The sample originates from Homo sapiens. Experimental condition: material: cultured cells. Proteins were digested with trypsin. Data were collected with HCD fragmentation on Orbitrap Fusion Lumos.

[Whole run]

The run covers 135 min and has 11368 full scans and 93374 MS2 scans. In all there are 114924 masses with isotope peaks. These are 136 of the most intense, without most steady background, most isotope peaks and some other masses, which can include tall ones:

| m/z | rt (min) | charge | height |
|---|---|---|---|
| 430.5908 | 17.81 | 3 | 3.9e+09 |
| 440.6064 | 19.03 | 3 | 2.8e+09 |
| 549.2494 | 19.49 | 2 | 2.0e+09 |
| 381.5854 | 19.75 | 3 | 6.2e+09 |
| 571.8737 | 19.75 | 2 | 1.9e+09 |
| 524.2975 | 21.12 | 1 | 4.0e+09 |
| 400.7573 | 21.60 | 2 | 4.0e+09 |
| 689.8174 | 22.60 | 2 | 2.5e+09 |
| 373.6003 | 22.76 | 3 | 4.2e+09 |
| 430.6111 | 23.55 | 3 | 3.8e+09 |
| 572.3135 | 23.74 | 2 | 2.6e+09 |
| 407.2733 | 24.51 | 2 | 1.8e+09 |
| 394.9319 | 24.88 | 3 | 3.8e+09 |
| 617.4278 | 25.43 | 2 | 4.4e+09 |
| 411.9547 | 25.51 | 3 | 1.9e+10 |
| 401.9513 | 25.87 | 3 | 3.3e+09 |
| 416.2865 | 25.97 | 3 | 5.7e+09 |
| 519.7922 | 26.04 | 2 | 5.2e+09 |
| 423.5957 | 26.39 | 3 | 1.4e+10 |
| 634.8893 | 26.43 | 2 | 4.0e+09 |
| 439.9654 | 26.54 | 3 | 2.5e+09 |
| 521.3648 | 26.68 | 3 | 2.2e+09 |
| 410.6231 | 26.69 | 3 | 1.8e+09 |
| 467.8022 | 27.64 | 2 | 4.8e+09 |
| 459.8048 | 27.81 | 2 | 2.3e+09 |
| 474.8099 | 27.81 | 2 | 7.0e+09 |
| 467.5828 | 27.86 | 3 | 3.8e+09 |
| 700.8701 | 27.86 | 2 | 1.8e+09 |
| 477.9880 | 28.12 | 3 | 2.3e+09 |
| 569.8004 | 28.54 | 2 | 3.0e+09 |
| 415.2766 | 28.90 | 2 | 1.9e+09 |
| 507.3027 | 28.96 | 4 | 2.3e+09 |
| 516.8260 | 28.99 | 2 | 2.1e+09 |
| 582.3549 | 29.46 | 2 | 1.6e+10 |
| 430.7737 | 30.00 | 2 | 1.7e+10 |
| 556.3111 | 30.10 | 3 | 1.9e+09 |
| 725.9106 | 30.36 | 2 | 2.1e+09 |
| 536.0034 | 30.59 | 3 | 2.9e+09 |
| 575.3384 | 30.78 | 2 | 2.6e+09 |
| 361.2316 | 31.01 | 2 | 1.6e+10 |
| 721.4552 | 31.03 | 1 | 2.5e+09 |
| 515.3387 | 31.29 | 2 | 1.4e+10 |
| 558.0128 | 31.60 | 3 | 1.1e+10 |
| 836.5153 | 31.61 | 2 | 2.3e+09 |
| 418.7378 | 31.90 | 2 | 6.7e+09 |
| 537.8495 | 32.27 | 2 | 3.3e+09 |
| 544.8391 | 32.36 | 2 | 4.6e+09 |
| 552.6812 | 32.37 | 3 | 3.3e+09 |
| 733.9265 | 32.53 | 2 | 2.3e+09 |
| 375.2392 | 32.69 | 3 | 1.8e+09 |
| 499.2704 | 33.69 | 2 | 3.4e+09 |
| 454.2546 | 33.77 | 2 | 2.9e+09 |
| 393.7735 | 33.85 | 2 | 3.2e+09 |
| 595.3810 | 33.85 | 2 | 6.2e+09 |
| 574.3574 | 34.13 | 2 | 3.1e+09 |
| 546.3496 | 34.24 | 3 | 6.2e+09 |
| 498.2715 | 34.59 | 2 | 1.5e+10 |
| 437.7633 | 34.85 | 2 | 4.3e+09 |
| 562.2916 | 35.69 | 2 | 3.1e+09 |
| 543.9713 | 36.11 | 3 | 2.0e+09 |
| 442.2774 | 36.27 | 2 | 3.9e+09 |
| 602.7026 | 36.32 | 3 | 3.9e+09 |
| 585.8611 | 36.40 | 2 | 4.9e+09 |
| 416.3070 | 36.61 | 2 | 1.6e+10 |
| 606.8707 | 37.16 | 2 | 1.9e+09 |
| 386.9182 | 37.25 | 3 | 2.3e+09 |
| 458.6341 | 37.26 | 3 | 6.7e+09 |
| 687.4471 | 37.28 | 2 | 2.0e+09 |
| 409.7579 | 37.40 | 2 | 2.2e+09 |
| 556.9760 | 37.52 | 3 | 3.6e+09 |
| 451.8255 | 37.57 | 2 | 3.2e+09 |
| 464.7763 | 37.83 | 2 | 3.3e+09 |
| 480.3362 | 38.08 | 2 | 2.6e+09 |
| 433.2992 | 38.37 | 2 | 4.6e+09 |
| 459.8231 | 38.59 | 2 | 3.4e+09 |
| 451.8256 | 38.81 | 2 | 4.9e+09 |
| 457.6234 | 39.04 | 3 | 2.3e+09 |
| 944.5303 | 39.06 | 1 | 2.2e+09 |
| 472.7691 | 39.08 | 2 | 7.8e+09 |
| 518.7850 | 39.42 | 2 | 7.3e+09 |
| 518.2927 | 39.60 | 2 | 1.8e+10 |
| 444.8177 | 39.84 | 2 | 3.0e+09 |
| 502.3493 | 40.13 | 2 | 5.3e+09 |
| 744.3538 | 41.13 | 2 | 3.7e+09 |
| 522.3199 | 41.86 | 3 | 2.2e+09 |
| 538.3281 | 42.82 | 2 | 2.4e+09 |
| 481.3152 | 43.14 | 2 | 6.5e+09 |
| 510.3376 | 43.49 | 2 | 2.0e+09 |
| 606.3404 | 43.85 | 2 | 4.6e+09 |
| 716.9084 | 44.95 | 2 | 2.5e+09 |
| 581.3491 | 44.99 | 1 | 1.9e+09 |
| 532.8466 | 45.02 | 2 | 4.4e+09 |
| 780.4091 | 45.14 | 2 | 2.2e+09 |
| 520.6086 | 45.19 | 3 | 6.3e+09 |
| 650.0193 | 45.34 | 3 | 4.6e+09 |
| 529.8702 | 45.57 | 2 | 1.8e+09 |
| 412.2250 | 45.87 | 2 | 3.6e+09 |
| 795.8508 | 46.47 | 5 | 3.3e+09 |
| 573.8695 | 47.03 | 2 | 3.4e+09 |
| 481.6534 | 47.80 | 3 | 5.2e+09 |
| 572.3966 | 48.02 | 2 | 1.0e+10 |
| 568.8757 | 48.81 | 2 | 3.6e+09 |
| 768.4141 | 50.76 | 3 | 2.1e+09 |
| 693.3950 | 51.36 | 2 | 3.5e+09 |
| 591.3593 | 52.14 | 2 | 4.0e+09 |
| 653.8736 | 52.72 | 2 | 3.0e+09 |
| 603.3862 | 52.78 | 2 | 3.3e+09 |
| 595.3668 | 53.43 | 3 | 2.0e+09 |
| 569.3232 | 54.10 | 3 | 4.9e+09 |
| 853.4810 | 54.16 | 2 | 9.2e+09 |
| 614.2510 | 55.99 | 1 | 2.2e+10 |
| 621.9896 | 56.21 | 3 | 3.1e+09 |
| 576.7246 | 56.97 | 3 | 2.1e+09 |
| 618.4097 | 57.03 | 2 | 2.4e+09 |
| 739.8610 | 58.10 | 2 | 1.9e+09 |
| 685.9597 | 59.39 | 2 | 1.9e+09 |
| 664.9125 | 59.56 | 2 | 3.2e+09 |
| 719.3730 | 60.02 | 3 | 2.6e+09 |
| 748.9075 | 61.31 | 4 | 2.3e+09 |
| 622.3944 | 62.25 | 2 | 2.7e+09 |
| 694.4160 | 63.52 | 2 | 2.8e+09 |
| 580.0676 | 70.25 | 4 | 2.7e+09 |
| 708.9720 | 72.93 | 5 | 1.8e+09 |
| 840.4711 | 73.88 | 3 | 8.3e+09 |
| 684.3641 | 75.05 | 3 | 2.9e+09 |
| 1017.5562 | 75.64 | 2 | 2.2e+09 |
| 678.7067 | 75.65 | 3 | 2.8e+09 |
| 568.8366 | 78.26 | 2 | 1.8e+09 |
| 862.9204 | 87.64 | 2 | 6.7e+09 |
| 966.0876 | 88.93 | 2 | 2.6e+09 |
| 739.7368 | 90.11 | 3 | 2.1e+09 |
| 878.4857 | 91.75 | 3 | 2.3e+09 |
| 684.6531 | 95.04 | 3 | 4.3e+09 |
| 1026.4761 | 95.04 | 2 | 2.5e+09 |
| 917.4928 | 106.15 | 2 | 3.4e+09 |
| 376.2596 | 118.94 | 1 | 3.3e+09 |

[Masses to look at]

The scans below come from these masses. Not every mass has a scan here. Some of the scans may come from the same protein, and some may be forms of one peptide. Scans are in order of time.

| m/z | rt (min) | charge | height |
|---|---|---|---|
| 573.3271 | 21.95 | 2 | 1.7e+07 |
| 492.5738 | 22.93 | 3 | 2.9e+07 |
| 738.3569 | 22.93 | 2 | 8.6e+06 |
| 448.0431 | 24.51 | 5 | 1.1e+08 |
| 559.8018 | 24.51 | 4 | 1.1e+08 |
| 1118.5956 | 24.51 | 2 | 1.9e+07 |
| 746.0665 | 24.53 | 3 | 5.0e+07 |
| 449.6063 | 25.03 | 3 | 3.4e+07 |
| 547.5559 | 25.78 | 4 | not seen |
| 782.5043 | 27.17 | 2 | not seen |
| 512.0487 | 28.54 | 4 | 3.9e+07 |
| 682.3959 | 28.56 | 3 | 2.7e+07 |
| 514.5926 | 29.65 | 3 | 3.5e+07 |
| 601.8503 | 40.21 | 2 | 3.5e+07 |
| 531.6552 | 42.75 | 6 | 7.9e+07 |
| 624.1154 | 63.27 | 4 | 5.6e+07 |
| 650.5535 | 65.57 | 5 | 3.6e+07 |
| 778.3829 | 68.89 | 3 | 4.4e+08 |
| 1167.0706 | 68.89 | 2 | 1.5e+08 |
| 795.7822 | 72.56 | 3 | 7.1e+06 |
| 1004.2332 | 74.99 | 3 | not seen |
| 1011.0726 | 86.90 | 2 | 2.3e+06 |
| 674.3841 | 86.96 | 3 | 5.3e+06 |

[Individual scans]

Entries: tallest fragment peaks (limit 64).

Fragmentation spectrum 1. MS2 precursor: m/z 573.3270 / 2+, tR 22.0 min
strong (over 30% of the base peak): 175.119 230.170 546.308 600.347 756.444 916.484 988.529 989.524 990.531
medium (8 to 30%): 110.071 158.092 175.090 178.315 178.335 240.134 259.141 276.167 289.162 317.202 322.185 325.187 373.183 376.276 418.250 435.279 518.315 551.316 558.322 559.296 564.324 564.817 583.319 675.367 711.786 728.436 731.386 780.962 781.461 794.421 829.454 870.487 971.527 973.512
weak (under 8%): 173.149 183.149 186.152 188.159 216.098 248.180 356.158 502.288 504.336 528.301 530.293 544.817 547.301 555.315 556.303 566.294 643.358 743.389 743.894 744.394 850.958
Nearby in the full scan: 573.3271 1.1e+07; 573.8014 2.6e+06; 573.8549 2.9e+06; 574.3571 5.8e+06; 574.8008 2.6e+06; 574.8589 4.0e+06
Top candidate: (+229.16)-STQPLNTR (99%)
From: Wings apart-like protein homolog (WAPL, Q7Z5K2)
Marked peaks:
- 175.119: y1
- 276.167: y2
- 600.347: y5
- 829.454: y7
- 317.202: b1
- 418.250: b2
- 546.308: b3
- 643.358: b4
- 756.444: b5
- 870.487: b6
- 971.527: b7
- 158.092: y1-NH3
- 259.141: y2-NH3
- 373.183: y3-NH3
- 583.319: y5-NH3
- 528.301: b3-H2O
- 518.315: a3
- 564.324: prec-H2O^2+
- 564.817: prec-NH3^2+
- 325.187: internal-PLN
- 230.170: whole tag

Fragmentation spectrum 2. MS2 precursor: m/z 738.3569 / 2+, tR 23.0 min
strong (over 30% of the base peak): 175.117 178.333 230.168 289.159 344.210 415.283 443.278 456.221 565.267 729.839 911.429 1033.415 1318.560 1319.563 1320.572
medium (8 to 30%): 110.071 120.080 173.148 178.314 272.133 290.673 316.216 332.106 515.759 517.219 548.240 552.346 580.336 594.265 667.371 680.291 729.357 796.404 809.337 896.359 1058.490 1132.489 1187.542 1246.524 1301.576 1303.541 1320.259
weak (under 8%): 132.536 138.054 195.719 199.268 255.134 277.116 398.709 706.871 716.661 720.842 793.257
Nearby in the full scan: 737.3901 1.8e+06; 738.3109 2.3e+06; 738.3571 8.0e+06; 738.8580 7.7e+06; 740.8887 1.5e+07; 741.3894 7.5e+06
Top candidate: (+229.16)-NVHSEDFENR (99%)
From: Activity-dependent neuroprotector homeobox protein (ADNP, Q9H2P0)
Marked peaks:
- 175.117: y1
- 289.159: y2
- 565.267: y4
- 680.291: y5
- 809.337: y6
- 896.359: y7
- 1033.415: y8
- 517.219: y8^2+
- 1132.489: y9
- 344.210: b1
- 443.278: b2
- 580.336: b3
- 667.371: b4
- 796.404: b5
- 398.709: b5^2+
- 911.429: b6
- 456.221: b6^2+
- 1058.490: b7
- 1187.542: b8
- 594.265: b8^2+
- 1301.576: b9
- 272.133: y2-NH3
- 548.240: y4-NH3
- 316.216: a1
- 415.283: a2
- 552.346: a3
- 729.357: prec-H2O^2+
- 729.839: prec-NH3^2+
- 277.116: internal-FE
- 332.106: internal-SED
- 110.071: imm. H
- 120.080: imm. F
- 230.168: whole tag

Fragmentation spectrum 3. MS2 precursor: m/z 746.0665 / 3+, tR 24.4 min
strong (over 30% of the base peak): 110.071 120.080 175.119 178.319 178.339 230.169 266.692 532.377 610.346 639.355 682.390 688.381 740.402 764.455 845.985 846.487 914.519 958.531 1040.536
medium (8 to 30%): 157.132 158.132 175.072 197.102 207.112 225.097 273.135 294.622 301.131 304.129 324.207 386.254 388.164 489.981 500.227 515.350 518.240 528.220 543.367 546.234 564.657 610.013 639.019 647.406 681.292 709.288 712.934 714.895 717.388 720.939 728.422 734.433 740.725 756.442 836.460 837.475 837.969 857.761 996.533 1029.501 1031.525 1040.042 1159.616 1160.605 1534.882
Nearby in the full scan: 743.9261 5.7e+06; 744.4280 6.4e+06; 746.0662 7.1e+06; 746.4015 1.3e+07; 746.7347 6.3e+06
Top candidate: SSFSHYSGLK(+229.16)HEDK(+229.16)R (99%)
From: SERPINE1 mRNA-binding protein 1 (SERBP1, Q8NC51)
Marked peaks:
- 175.119: y1
- 532.377: y2
- 266.692: y2^2+
- 647.406: y3
- 324.207: y3^2+
- 720.939: y8^2+
- 764.455: y9^2+
- 845.985: y10^2+
- 914.519: y11^2+
- 639.019: y12^3+
- 175.072: b2
- 546.234: b5
- 709.288: b6
- 515.350: y2-NH3
- 837.475: y10-NH3^2+
- 304.129: b3-H2O
- 528.220: b5-H2O
- 518.240: a5
- 740.402: prec-NH3^3+
- 197.102: internal-SH-CO
- 225.097: internal-SH
- 273.135: internal-HY-CO
- 301.131: internal-HY
- 388.164: internal-SHY
- 110.071: imm. H
- 120.080: imm. F
- 230.169: whole tag
- 639.355: y12^3+ M+1
- 837.969: y10-NH3^2+ M+1
- 846.487: y10^2+ M+1

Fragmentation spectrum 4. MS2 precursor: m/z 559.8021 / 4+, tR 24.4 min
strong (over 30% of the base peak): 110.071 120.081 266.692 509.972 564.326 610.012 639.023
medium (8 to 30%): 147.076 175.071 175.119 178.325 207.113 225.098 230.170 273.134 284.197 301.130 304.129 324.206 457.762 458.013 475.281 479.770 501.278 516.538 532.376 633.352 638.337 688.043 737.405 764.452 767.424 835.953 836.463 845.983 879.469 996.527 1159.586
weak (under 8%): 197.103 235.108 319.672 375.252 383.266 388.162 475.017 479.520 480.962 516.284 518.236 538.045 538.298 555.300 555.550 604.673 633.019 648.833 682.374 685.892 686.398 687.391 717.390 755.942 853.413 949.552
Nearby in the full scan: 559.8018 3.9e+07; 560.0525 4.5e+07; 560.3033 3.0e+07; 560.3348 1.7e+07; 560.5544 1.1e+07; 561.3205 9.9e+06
Same neutral mass as scan 3, at another charge and at about the same time. The peaks in common include that scan's b2, y1, y2, y2^2+, y3^2+, y9^2+, y10^2+ and y12^3+.
Top candidate: SSFSHYSGLK(+229.16)HEDK(+229.16)R (99%)
From: SERPINE1 mRNA-binding protein 1 (SERBP1, Q8NC51)
Marked peaks:
- 175.119: y1
- 532.376: y2
- 266.692: y2^2+
- 324.206: y3^2+
- 480.962: y8^3+
- 764.452: y9^2+
- 509.972: y9^3+
- 845.983: y10^2+
- 564.326: y10^3+
- 610.012: y11^3+
- 639.023: y12^3+
- 479.520: y12^4+
- 516.284: y13^4+
- 538.045: y14^4+
- 175.071: b2
- 755.942: y9-NH3^2+
- 304.129: b3-H2O
- 147.076: a2
- 555.300: prec-H2O^4+
- 555.550: prec-NH3^4+
- 197.103: internal-SH-CO
- 207.113: internal-SF-CO
- 225.098: internal-SH
- 235.108: internal-SF
- 273.134: internal-HY-CO
- 301.130: internal-HY
- 388.162: internal-SHY
- 110.071: imm. H
- 120.081: imm. F
- 230.170: whole tag
- 479.770: y12^4+ M+1
- 516.538: y13^4+ M+1
- 538.298: y14^4+ M+1

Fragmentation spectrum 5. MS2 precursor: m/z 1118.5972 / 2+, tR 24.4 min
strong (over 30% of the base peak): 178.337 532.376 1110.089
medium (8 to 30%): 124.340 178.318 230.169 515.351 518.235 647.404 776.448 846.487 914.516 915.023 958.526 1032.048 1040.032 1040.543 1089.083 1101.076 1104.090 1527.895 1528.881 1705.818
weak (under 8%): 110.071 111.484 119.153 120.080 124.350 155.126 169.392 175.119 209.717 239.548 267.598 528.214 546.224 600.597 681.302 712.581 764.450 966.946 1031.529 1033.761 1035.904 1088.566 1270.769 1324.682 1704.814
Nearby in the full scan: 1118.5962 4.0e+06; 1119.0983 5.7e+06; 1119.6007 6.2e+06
The same neutral mass as scan 4, in a different charge state and at about the same time. The peaks in common include scan 4's y1, y2 and y9^2+.
Top candidate: SSFSHYSGLK(+229.16)HEDK(+229.16)R (99%)
From: SERPINE1 mRNA-binding protein 1 (SERBP1, Q8NC51)
Marked peaks:
- 175.119: y1
- 532.376: y2
- 647.404: y3
- 776.448: y4
- 1270.769: y6
- 1527.895: y9
- 764.450: y9^2+
- 914.516: y11^2+
- 546.224: b5
- 1704.814: b13
- 1031.529: b14^2+
- 515.351: y2-NH3
- 528.214: b5-H2O
- 518.235: a5
- 1110.089: prec-NH3^2+
- 110.071: imm. H
- 120.080: imm. F
- 230.169: whole tag
- 915.023: y11^2+ M+1

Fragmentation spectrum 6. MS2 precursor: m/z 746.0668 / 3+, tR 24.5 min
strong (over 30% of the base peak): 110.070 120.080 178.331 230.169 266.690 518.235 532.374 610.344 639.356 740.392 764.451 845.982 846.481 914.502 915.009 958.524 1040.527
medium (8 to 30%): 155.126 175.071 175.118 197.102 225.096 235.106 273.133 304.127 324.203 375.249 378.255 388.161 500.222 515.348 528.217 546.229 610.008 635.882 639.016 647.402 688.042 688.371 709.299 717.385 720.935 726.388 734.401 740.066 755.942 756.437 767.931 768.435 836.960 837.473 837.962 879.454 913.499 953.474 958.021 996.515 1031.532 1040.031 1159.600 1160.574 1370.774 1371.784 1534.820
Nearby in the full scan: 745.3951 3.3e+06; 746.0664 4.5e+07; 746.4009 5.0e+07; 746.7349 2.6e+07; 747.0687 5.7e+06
The same neutral mass as scan 4, at another charge and at about the same time. The peaks in common include scan 4's b2, y1, y2, y2^2+, y3^2+, y9^2+, y10^2+ and y12^3+.
Top candidate: SSFSHYSGLK(+229.16)HEDK(+229.16)R (99%)
From: SERPINE1 mRNA-binding protein 1 (SERBP1, Q8NC51)
Marked peaks:
- 175.118: y1
- 532.374: y2
- 266.690: y2^2+
- 647.402: y3
- 324.203: y3^2+
- 913.499: y5
- 635.882: y6^2+
- 720.935: y8^2+
- 764.451: y9^2+
- 845.982: y10^2+
- 914.502: y11^2+
- 958.021: y12^2+
- 639.016: y12^3+
- 688.042: y13^3+
- 175.071: b2
- 546.229: b5
- 1031.532: b14^2+
- 515.348: y2-NH3
- 755.942: y9-NH3^2+
- 837.473: y10-NH3^2+
- 304.127: b3-H2O
- 528.217: b5-H2O
- 518.235: a5
- 740.066: prec-H2O^3+
- 740.392: prec-NH3^3+
- 197.102: internal-SH-CO
- 225.096: internal-SH
- 235.106: internal-SF
- 388.161: internal-SHY
- 110.070: imm. H
- 120.080: imm. F
- 230.169: whole tag
- 688.371: y13^3+ M+1
- 756.437: y9-NH3^2+ M+1
- 846.481: y10^2+ M+1
- 915.009: y11^2+ M+1
- 958.524: y12^2+ M+1

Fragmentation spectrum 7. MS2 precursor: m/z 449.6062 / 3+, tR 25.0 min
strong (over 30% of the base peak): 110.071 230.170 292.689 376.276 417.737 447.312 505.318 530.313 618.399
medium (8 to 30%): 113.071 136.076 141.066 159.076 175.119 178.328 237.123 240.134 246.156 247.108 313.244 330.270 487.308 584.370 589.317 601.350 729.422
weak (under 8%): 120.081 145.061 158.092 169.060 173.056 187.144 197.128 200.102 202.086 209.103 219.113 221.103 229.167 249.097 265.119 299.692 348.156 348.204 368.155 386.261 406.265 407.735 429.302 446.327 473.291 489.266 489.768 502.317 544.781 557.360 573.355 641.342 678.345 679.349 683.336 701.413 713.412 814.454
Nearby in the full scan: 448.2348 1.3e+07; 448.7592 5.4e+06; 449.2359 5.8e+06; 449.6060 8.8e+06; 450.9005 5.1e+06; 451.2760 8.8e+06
Top candidate: no reliable match

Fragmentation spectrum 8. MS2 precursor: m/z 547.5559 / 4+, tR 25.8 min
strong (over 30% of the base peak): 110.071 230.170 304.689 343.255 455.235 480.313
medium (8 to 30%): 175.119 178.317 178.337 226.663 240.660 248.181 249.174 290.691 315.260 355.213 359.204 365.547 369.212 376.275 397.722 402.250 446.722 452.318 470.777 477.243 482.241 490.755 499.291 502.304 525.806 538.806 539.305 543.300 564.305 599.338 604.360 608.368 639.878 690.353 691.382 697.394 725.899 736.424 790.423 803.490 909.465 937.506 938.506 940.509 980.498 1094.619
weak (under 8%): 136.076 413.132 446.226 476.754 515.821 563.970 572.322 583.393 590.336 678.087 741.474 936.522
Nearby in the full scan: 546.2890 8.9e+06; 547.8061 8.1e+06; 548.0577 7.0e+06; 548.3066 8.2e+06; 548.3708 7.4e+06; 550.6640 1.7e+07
Top candidate: (+229.16)-IHQEGDALPGHSK(+229.16)PSR (99%)
From: Lysine-rich nucleolar protein 1 (KNOP1, Q1ED39)
Marked peaks:
- 175.119: y1
- 359.204: y3
- 803.490: y5
- 402.250: y5^2+
- 470.777: y6^2+
- 499.291: y7^2+
- 1094.619: y8
- 365.547: y8^3+
- 604.360: y9^2+
- 639.878: y10^2+
- 697.394: y11^2+
- 725.899: y12^2+
- 790.423: y13^2+
- 343.255: b1
- 480.313: b2
- 240.660: b2^2+
- 608.368: b3
- 304.689: b3^2+
- 369.212: b4^2+
- 397.722: b5^2+
- 909.465: b6
- 455.235: b6^2+
- 980.498: b7
- 490.755: b7^2+
- 538.806: y8-H2O^2+
- 539.305: y8-NH3^2+
- 446.226: b6-H2O^2+
- 446.722: b6-NH3^2+
- 482.241: b7-NH3^2+
- 315.260: a1
- 452.318: a2
- 543.300: prec-NH3^4+
- 110.071: imm. H
- 230.170: whole tag

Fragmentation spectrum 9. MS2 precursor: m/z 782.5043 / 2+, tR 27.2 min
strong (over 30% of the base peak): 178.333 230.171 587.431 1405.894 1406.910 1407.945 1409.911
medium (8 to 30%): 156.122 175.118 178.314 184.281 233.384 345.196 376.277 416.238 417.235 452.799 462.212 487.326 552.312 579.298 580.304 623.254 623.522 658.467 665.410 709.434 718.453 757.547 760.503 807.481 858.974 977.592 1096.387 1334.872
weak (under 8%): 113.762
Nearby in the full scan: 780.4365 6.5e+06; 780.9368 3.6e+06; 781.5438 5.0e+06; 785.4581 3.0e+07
Top candidate: (+229.16)-K(+229.16)AVAATSTK(+229.16) (98%)
From: SEC23-interacting protein (SEC23IP, Q9Y6Y8)
Marked peaks:
- 376.277: y1
- 665.410: y4
- 807.481: y6
- 977.592: y8
- 587.431: b1
- 658.467: b2
- 757.547: b3
- 230.171: whole tag

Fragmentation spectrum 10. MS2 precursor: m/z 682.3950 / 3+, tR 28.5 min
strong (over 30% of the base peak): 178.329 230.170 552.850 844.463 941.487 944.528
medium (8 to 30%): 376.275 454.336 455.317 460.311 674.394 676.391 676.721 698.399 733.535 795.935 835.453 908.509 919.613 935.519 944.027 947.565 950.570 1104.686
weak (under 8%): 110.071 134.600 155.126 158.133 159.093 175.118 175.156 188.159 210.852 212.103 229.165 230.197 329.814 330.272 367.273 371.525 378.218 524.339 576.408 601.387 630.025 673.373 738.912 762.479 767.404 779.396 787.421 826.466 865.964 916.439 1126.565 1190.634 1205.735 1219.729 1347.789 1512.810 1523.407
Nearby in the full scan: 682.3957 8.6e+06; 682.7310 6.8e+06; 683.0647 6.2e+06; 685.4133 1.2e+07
Top candidate: K(+229.16)PNEGADGQWK(+229.16)K(+229.16) (99%)
From: SERPINE1 mRNA-binding protein 1 (SERBP1, Q8NC51)
Marked peaks:
- 376.275: y1
- 733.535: y2
- 367.273: y2^2+
- 919.613: y3
- 460.311: y3^2+
- 524.339: y4^2+
- 1104.686: y5
- 552.850: y5^2+
- 1219.729: y6
- 1347.789: y8
- 674.394: y8^2+
- 738.912: y9^2+
- 795.935: y10^2+
- 844.463: y11^2+
- 455.317: b2
- 698.399: b4
- 378.218: b5^2+
- 826.466: b6
- 941.487: b7
- 1126.565: b9
- 835.453: b11^2+
- 787.421: y10-NH3^2+
- 330.272: a1
- 676.391: prec-H2O^3+
- 676.721: prec-NH3^3+
- 212.103: internal-PN
- 159.093: imm. W
- 230.170: whole tag

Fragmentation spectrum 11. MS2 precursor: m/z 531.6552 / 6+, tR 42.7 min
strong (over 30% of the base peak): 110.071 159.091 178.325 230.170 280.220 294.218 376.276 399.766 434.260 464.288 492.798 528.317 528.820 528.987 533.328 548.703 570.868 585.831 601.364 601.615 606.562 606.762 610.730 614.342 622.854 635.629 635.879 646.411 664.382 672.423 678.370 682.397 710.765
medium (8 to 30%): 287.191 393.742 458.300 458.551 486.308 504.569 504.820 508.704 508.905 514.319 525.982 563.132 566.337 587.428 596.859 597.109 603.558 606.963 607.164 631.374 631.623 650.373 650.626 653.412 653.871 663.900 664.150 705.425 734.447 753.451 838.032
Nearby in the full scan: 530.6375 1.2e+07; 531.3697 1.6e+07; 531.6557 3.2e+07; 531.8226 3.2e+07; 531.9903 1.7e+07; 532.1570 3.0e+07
Top candidate: (+229.16)-K(+229.16)PNEGADGQWK(+229.16)K(+229.16)GFVLHK(+229.16) (99%)
From: SERPINE1 mRNA-binding protein 1 (SERBP1, Q8NC51)
Marked peaks:
- 376.276: y1
- 548.703: y8^3+
- 610.730: y9^3+
- 653.412: y10^3+
- 672.423: y11^3+
- 710.765: y12^3+
- 734.447: y13^3+
- 753.451: y14^3+
- 587.428: b1
- 294.218: b1^2+
- 399.766: b3^2+
- 464.288: b4^2+
- 492.798: b5^2+
- 528.317: b6^2+
- 585.831: b7^2+
- 614.342: b8^2+
- 678.370: b9^2+
- 528.820: prec-NH3^6+
- 110.071: imm. H
- 159.091: imm. W
- 230.170: whole tag
- 528.987: prec-NH3^6+ M+1

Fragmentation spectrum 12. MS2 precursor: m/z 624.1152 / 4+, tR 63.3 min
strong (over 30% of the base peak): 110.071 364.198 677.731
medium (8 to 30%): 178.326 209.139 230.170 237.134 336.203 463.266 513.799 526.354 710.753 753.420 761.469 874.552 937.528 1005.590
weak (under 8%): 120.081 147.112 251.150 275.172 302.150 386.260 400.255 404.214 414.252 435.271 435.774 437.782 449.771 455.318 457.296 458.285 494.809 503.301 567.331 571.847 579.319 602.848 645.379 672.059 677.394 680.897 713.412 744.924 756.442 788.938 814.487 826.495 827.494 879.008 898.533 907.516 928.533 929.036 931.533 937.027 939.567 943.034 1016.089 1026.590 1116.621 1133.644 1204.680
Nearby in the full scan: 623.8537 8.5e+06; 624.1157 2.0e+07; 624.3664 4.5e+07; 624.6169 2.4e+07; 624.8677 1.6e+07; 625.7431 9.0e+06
Top candidate: none found

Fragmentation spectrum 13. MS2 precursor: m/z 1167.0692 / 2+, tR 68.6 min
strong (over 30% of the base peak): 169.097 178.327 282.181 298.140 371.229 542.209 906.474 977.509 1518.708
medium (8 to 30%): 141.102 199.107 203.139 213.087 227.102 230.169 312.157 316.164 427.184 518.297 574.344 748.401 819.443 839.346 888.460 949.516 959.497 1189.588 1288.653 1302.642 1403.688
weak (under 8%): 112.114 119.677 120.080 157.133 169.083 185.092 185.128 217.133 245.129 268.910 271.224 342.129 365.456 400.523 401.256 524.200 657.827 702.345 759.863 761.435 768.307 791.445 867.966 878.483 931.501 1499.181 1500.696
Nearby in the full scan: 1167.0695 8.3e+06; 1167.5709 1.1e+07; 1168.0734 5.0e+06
Top candidate: TDK(+229.16)SSASAPDVDDPEAFPALA (99%)
From: SERPINE1 mRNA-binding protein 1 (SERBP1, Q8NC51)
Marked peaks:
- 203.139: y2
- 371.229: y4
- 518.297: y5
- 574.344: b3
- 748.401: b5
- 819.443: b6
- 906.474: b7
- 977.509: b8
- 1189.588: b10
- 1288.653: b11
- 1403.688: b12
- 702.345: b12^2+
- 1518.708: b13
- 759.863: b13^2+
- 185.128: y2-H2O
- 888.460: b7-H2O
- 959.497: b8-H2O
- 1500.696: b13-H2O
- 791.445: a6
- 878.483: a7
- 949.516: a8
- 141.102: internal-AP-CO
- 169.097: internal-AP
- 185.092: internal-PD-CO
- 199.107: internal-PE-CO
- 213.087: internal-PD
- 217.133: internal-FP-CO
- 227.102: internal-PE
- 245.129: internal-FP
- 282.181: internal-PAL
- 298.140: internal-PEA
- 312.157: internal-PDV
- 316.164: internal-AFP
- 342.129: internal-DPE
- 427.184: internal-PDVD
- 542.209: internal-PDVDD
- 120.080: imm. F
- 230.169: whole tag

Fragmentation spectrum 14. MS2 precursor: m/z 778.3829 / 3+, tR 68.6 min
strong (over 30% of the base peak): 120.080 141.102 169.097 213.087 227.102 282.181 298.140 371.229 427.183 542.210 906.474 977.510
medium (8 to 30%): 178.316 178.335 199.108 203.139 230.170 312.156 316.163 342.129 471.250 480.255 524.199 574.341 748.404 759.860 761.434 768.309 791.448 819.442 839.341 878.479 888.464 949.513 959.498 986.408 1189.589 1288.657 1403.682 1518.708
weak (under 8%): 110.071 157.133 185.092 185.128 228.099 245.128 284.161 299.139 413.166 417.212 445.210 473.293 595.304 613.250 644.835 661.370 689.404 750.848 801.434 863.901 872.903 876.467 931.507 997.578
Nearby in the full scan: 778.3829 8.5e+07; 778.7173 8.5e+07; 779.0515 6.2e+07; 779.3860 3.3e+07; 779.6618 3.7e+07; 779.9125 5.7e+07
Same neutral mass as scan 13, in a different charge state and at about the same time. Shared peaks include scan 13's b8, b10, b11, b12, b13, b13^2+, y2 and y4.
Top candidate: TDK(+229.16)SSASAPDVDDPEAFPALA (99%)
From: SERPINE1 mRNA-binding protein 1 (SERBP1, Q8NC51)
Marked peaks:
- 203.139: y2
- 371.229: y4
- 574.341: b3
- 661.370: b4
- 748.404: b5
- 819.442: b6
- 906.474: b7
- 977.510: b8
- 1189.589: b10
- 595.304: b10^2+
- 1288.657: b11
- 644.835: b11^2+
- 1403.682: b12
- 1518.708: b13
- 759.860: b13^2+
- 872.903: b15^2+
- 185.128: y2-H2O
- 801.434: b6-H2O
- 888.464: b7-H2O
- 959.498: b8-H2O
- 480.255: b8-H2O^2+
- 750.848: b13-H2O^2+
- 863.901: b15-H2O^2+
- 791.448: a6
- 878.479: a7
- 949.513: a8
- 141.102: internal-AP-CO
- 169.097: internal-AP
- 185.092: internal-PD-CO
- 199.108: internal-PE-CO
- 213.087: internal-PD
- 227.102: internal-PE
- 245.128: internal-FP
- 282.181: internal-PAL
- 298.140: internal-PEA
- 312.156: internal-PDV
- 316.163: internal-AFP
- 342.129: internal-DPE
- 413.166: internal-DPEA
- 427.183: internal-PDVD
- 445.210: internal-PEAF
- 473.293: internal-DK(+229.16)
- 542.210: internal-PDVDD
- 120.080: imm. F
- 230.170: whole tag

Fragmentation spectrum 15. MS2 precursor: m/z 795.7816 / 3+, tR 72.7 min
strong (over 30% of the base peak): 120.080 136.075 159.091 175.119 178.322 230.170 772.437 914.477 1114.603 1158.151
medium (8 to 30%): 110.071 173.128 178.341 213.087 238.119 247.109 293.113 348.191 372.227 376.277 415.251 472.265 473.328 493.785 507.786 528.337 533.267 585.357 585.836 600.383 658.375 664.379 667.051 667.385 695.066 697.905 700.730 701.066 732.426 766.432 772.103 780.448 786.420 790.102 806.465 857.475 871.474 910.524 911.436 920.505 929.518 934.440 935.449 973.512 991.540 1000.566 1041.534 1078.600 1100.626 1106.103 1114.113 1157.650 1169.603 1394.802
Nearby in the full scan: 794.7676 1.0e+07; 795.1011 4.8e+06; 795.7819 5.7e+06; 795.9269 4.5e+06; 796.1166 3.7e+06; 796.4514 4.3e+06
Top candidate: (+229.16)-GAGLGFSTAPNK(+229.16)IFYIDR (99%)
From: Lysine-rich nucleolar protein 1 (KNOP1, Q1ED39)
Marked peaks:
- 175.119: y1
- 1394.802: y9
- 697.905: y9^2+
- 929.518: y14^2+
- 415.251: b3
- 528.337: b4
- 585.357: b5
- 732.426: b6
- 920.505: b8
- 991.540: b9
- 780.448: b12^2+
- 910.524: b14^2+
- 1106.103: b17^2+
- 790.102: prec-NH3^3+
- 120.080: imm. F
- 136.075: imm. Y
- 230.170: whole tag

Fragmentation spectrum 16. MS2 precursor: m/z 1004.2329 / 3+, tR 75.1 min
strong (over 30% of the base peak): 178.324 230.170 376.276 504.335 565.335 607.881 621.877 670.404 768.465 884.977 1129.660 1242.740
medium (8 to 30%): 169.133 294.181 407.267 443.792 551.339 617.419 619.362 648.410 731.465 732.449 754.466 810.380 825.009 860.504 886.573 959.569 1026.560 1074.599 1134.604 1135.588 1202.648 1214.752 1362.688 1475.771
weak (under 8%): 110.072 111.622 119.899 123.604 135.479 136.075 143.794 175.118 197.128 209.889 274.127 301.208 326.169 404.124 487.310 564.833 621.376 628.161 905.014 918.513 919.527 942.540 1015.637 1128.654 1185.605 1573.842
Top candidate: (+229.16)-ALK(+229.16)DENLPPVIC(+57.02)QDVENLQK(+229.16) (99%)
From: Nucleoporin p58/p45 (NUP58, Q9BVL2)
Marked peaks:
- 376.276: y1
- 504.335: y2
- 617.419: y3
- 731.465: y4
- 860.504: y5
- 959.569: y6
- 1074.599: y7
- 1202.648: y8
- 1362.688: y9
- 1475.771: y10
- 884.977: y13^2+
- 301.208: b1
- 886.573: b4
- 443.792: b4^2+
- 1129.660: b6
- 565.335: b6^2+
- 1242.740: b7
- 621.877: b7^2+
- 670.404: b8^2+
- 768.465: b10^2+
- 825.009: b11^2+
- 905.014: b12^2+
- 1026.560: b14^2+
- 487.310: y2-NH3
- 942.540: y6-NH3
- 1214.752: a7
- 169.133: internal-PV-CO
- 197.128: internal-PV
- 294.181: internal-PPV
- 404.124: internal-C(+57.02)QD
- 407.267: internal-LPPV
- 230.170: whole tag

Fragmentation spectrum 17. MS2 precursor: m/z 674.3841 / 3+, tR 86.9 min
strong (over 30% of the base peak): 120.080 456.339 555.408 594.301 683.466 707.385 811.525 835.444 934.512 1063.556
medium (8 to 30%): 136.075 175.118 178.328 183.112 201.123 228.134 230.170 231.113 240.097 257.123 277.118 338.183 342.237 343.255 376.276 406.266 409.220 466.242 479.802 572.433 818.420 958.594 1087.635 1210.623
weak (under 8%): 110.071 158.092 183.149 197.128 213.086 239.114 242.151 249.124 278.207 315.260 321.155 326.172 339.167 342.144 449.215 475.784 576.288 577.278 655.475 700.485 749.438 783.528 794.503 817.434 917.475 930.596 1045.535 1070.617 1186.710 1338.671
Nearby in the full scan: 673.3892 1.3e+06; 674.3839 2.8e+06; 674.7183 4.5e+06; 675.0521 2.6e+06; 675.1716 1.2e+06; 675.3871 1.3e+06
Top candidate: (+229.16)-ILVQQFEVQLQQYR (99%)
From: Nucleoporin p58/p45 (NUP58, Q9BVL2)
Marked peaks:
- 175.118: y1
- 338.183: y2
- 466.242: y3
- 594.301: y4
- 707.385: y5
- 835.444: y6
- 934.512: y7
- 1063.556: y8
- 1210.623: y9
- 1338.671: y10
- 343.255: b1
- 456.339: b2
- 555.408: b3
- 683.466: b4
- 811.525: b5
- 958.594: b6
- 1087.635: b7
- 1186.710: b8
- 158.092: y1-NH3
- 321.155: y2-NH3
- 449.215: y3-NH3
- 576.288: y4-H2O
- 577.278: y4-NH3
- 818.420: y6-NH3
- 1045.535: y8-H2O
- 794.503: b5-NH3
- 1070.617: b7-NH3
- 315.260: a1
- 655.475: a4
- 783.528: a5
- 930.596: a6
- 228.134: internal-VQ
- 242.151: internal-QL
- 249.124: internal-FE-CO
- 257.123: internal-QQ
- 277.118: internal-FE
- 120.080: imm. F
- 136.075: imm. Y
- 230.170: whole tag

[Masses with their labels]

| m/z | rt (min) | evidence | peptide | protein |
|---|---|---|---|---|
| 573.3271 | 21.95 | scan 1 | (+229.16)-STQPLNTR | WAPL |
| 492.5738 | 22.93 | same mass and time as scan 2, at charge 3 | (+229.16)-NVHSEDFENR | ADNP |
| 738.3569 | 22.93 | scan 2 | (+229.16)-NVHSEDFENR | ADNP |
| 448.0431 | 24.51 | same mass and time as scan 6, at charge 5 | SSFSHYSGLK(+229.16)HEDK(+229.16)R | SERBP1 |
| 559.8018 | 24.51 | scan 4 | SSFSHYSGLK(+229.16)HEDK(+229.16)R | SERBP1 |
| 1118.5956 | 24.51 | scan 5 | SSFSHYSGLK(+229.16)HEDK(+229.16)R | SERBP1 |
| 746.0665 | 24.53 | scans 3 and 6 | SSFSHYSGLK(+229.16)HEDK(+229.16)R | SERBP1 |
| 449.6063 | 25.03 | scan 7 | unassigned | - |
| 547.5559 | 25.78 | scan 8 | (+229.16)-IHQEGDALPGHSK(+229.16)PSR | KNOP1 |
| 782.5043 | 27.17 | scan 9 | (+229.16)-K(+229.16)AVAATSTK(+229.16) | SEC23IP |
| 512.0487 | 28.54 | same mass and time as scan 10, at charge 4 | K(+229.16)PNEGADGQWK(+229.16)K(+229.16) | SERBP1 |
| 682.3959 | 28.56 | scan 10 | K(+229.16)PNEGADGQWK(+229.16)K(+229.16) | SERBP1 |
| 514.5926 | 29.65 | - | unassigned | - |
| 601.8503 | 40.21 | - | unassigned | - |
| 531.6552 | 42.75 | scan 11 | (+229.16)-K(+229.16)PNEGADGQWK(+229.16)K(+229.16)GFVLHK(+229.16) | SERBP1 |
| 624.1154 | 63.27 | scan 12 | unassigned | - |
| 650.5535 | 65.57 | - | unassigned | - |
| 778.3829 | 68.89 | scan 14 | TDK(+229.16)SSASAPDVDDPEAFPALA | SERBP1 |
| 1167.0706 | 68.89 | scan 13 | TDK(+229.16)SSASAPDVDDPEAFPALA | SERBP1 |
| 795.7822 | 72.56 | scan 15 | (+229.16)-GAGLGFSTAPNK(+229.16)IFYIDR | KNOP1 |
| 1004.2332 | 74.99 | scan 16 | (+229.16)-ALK(+229.16)DENLPPVIC(+57.02)QDVENLQK(+229.16) | NUP58 |
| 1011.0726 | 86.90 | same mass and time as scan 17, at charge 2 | (+229.16)-ILVQQFEVQLQQYR | NUP58 |
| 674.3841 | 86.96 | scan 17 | (+229.16)-ILVQQFEVQLQQYR | NUP58 |

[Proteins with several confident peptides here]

- Scans 3, 4, 5, 6, 10, 11, 13 and 14: 4 peptides of SERPINE1 mRNA-binding protein 1 (SERBP1, Q8NC51). These scans cover residues 202-216, 310-327 and 388-408 of its 408 residues.
- Scans 8 and 15: 2 peptides of Lysine-rich nucleolar protein 1 (KNOP1, Q1ED39). These scans cover residues 218-233 and 431-448 of its 458 residues.
- Scans 16 and 17: 2 peptides of Nucleoporin p58/p45 (NUP58, Q9BVL2). These scans cover residues 241-260 and 348-361 of its 599 residues.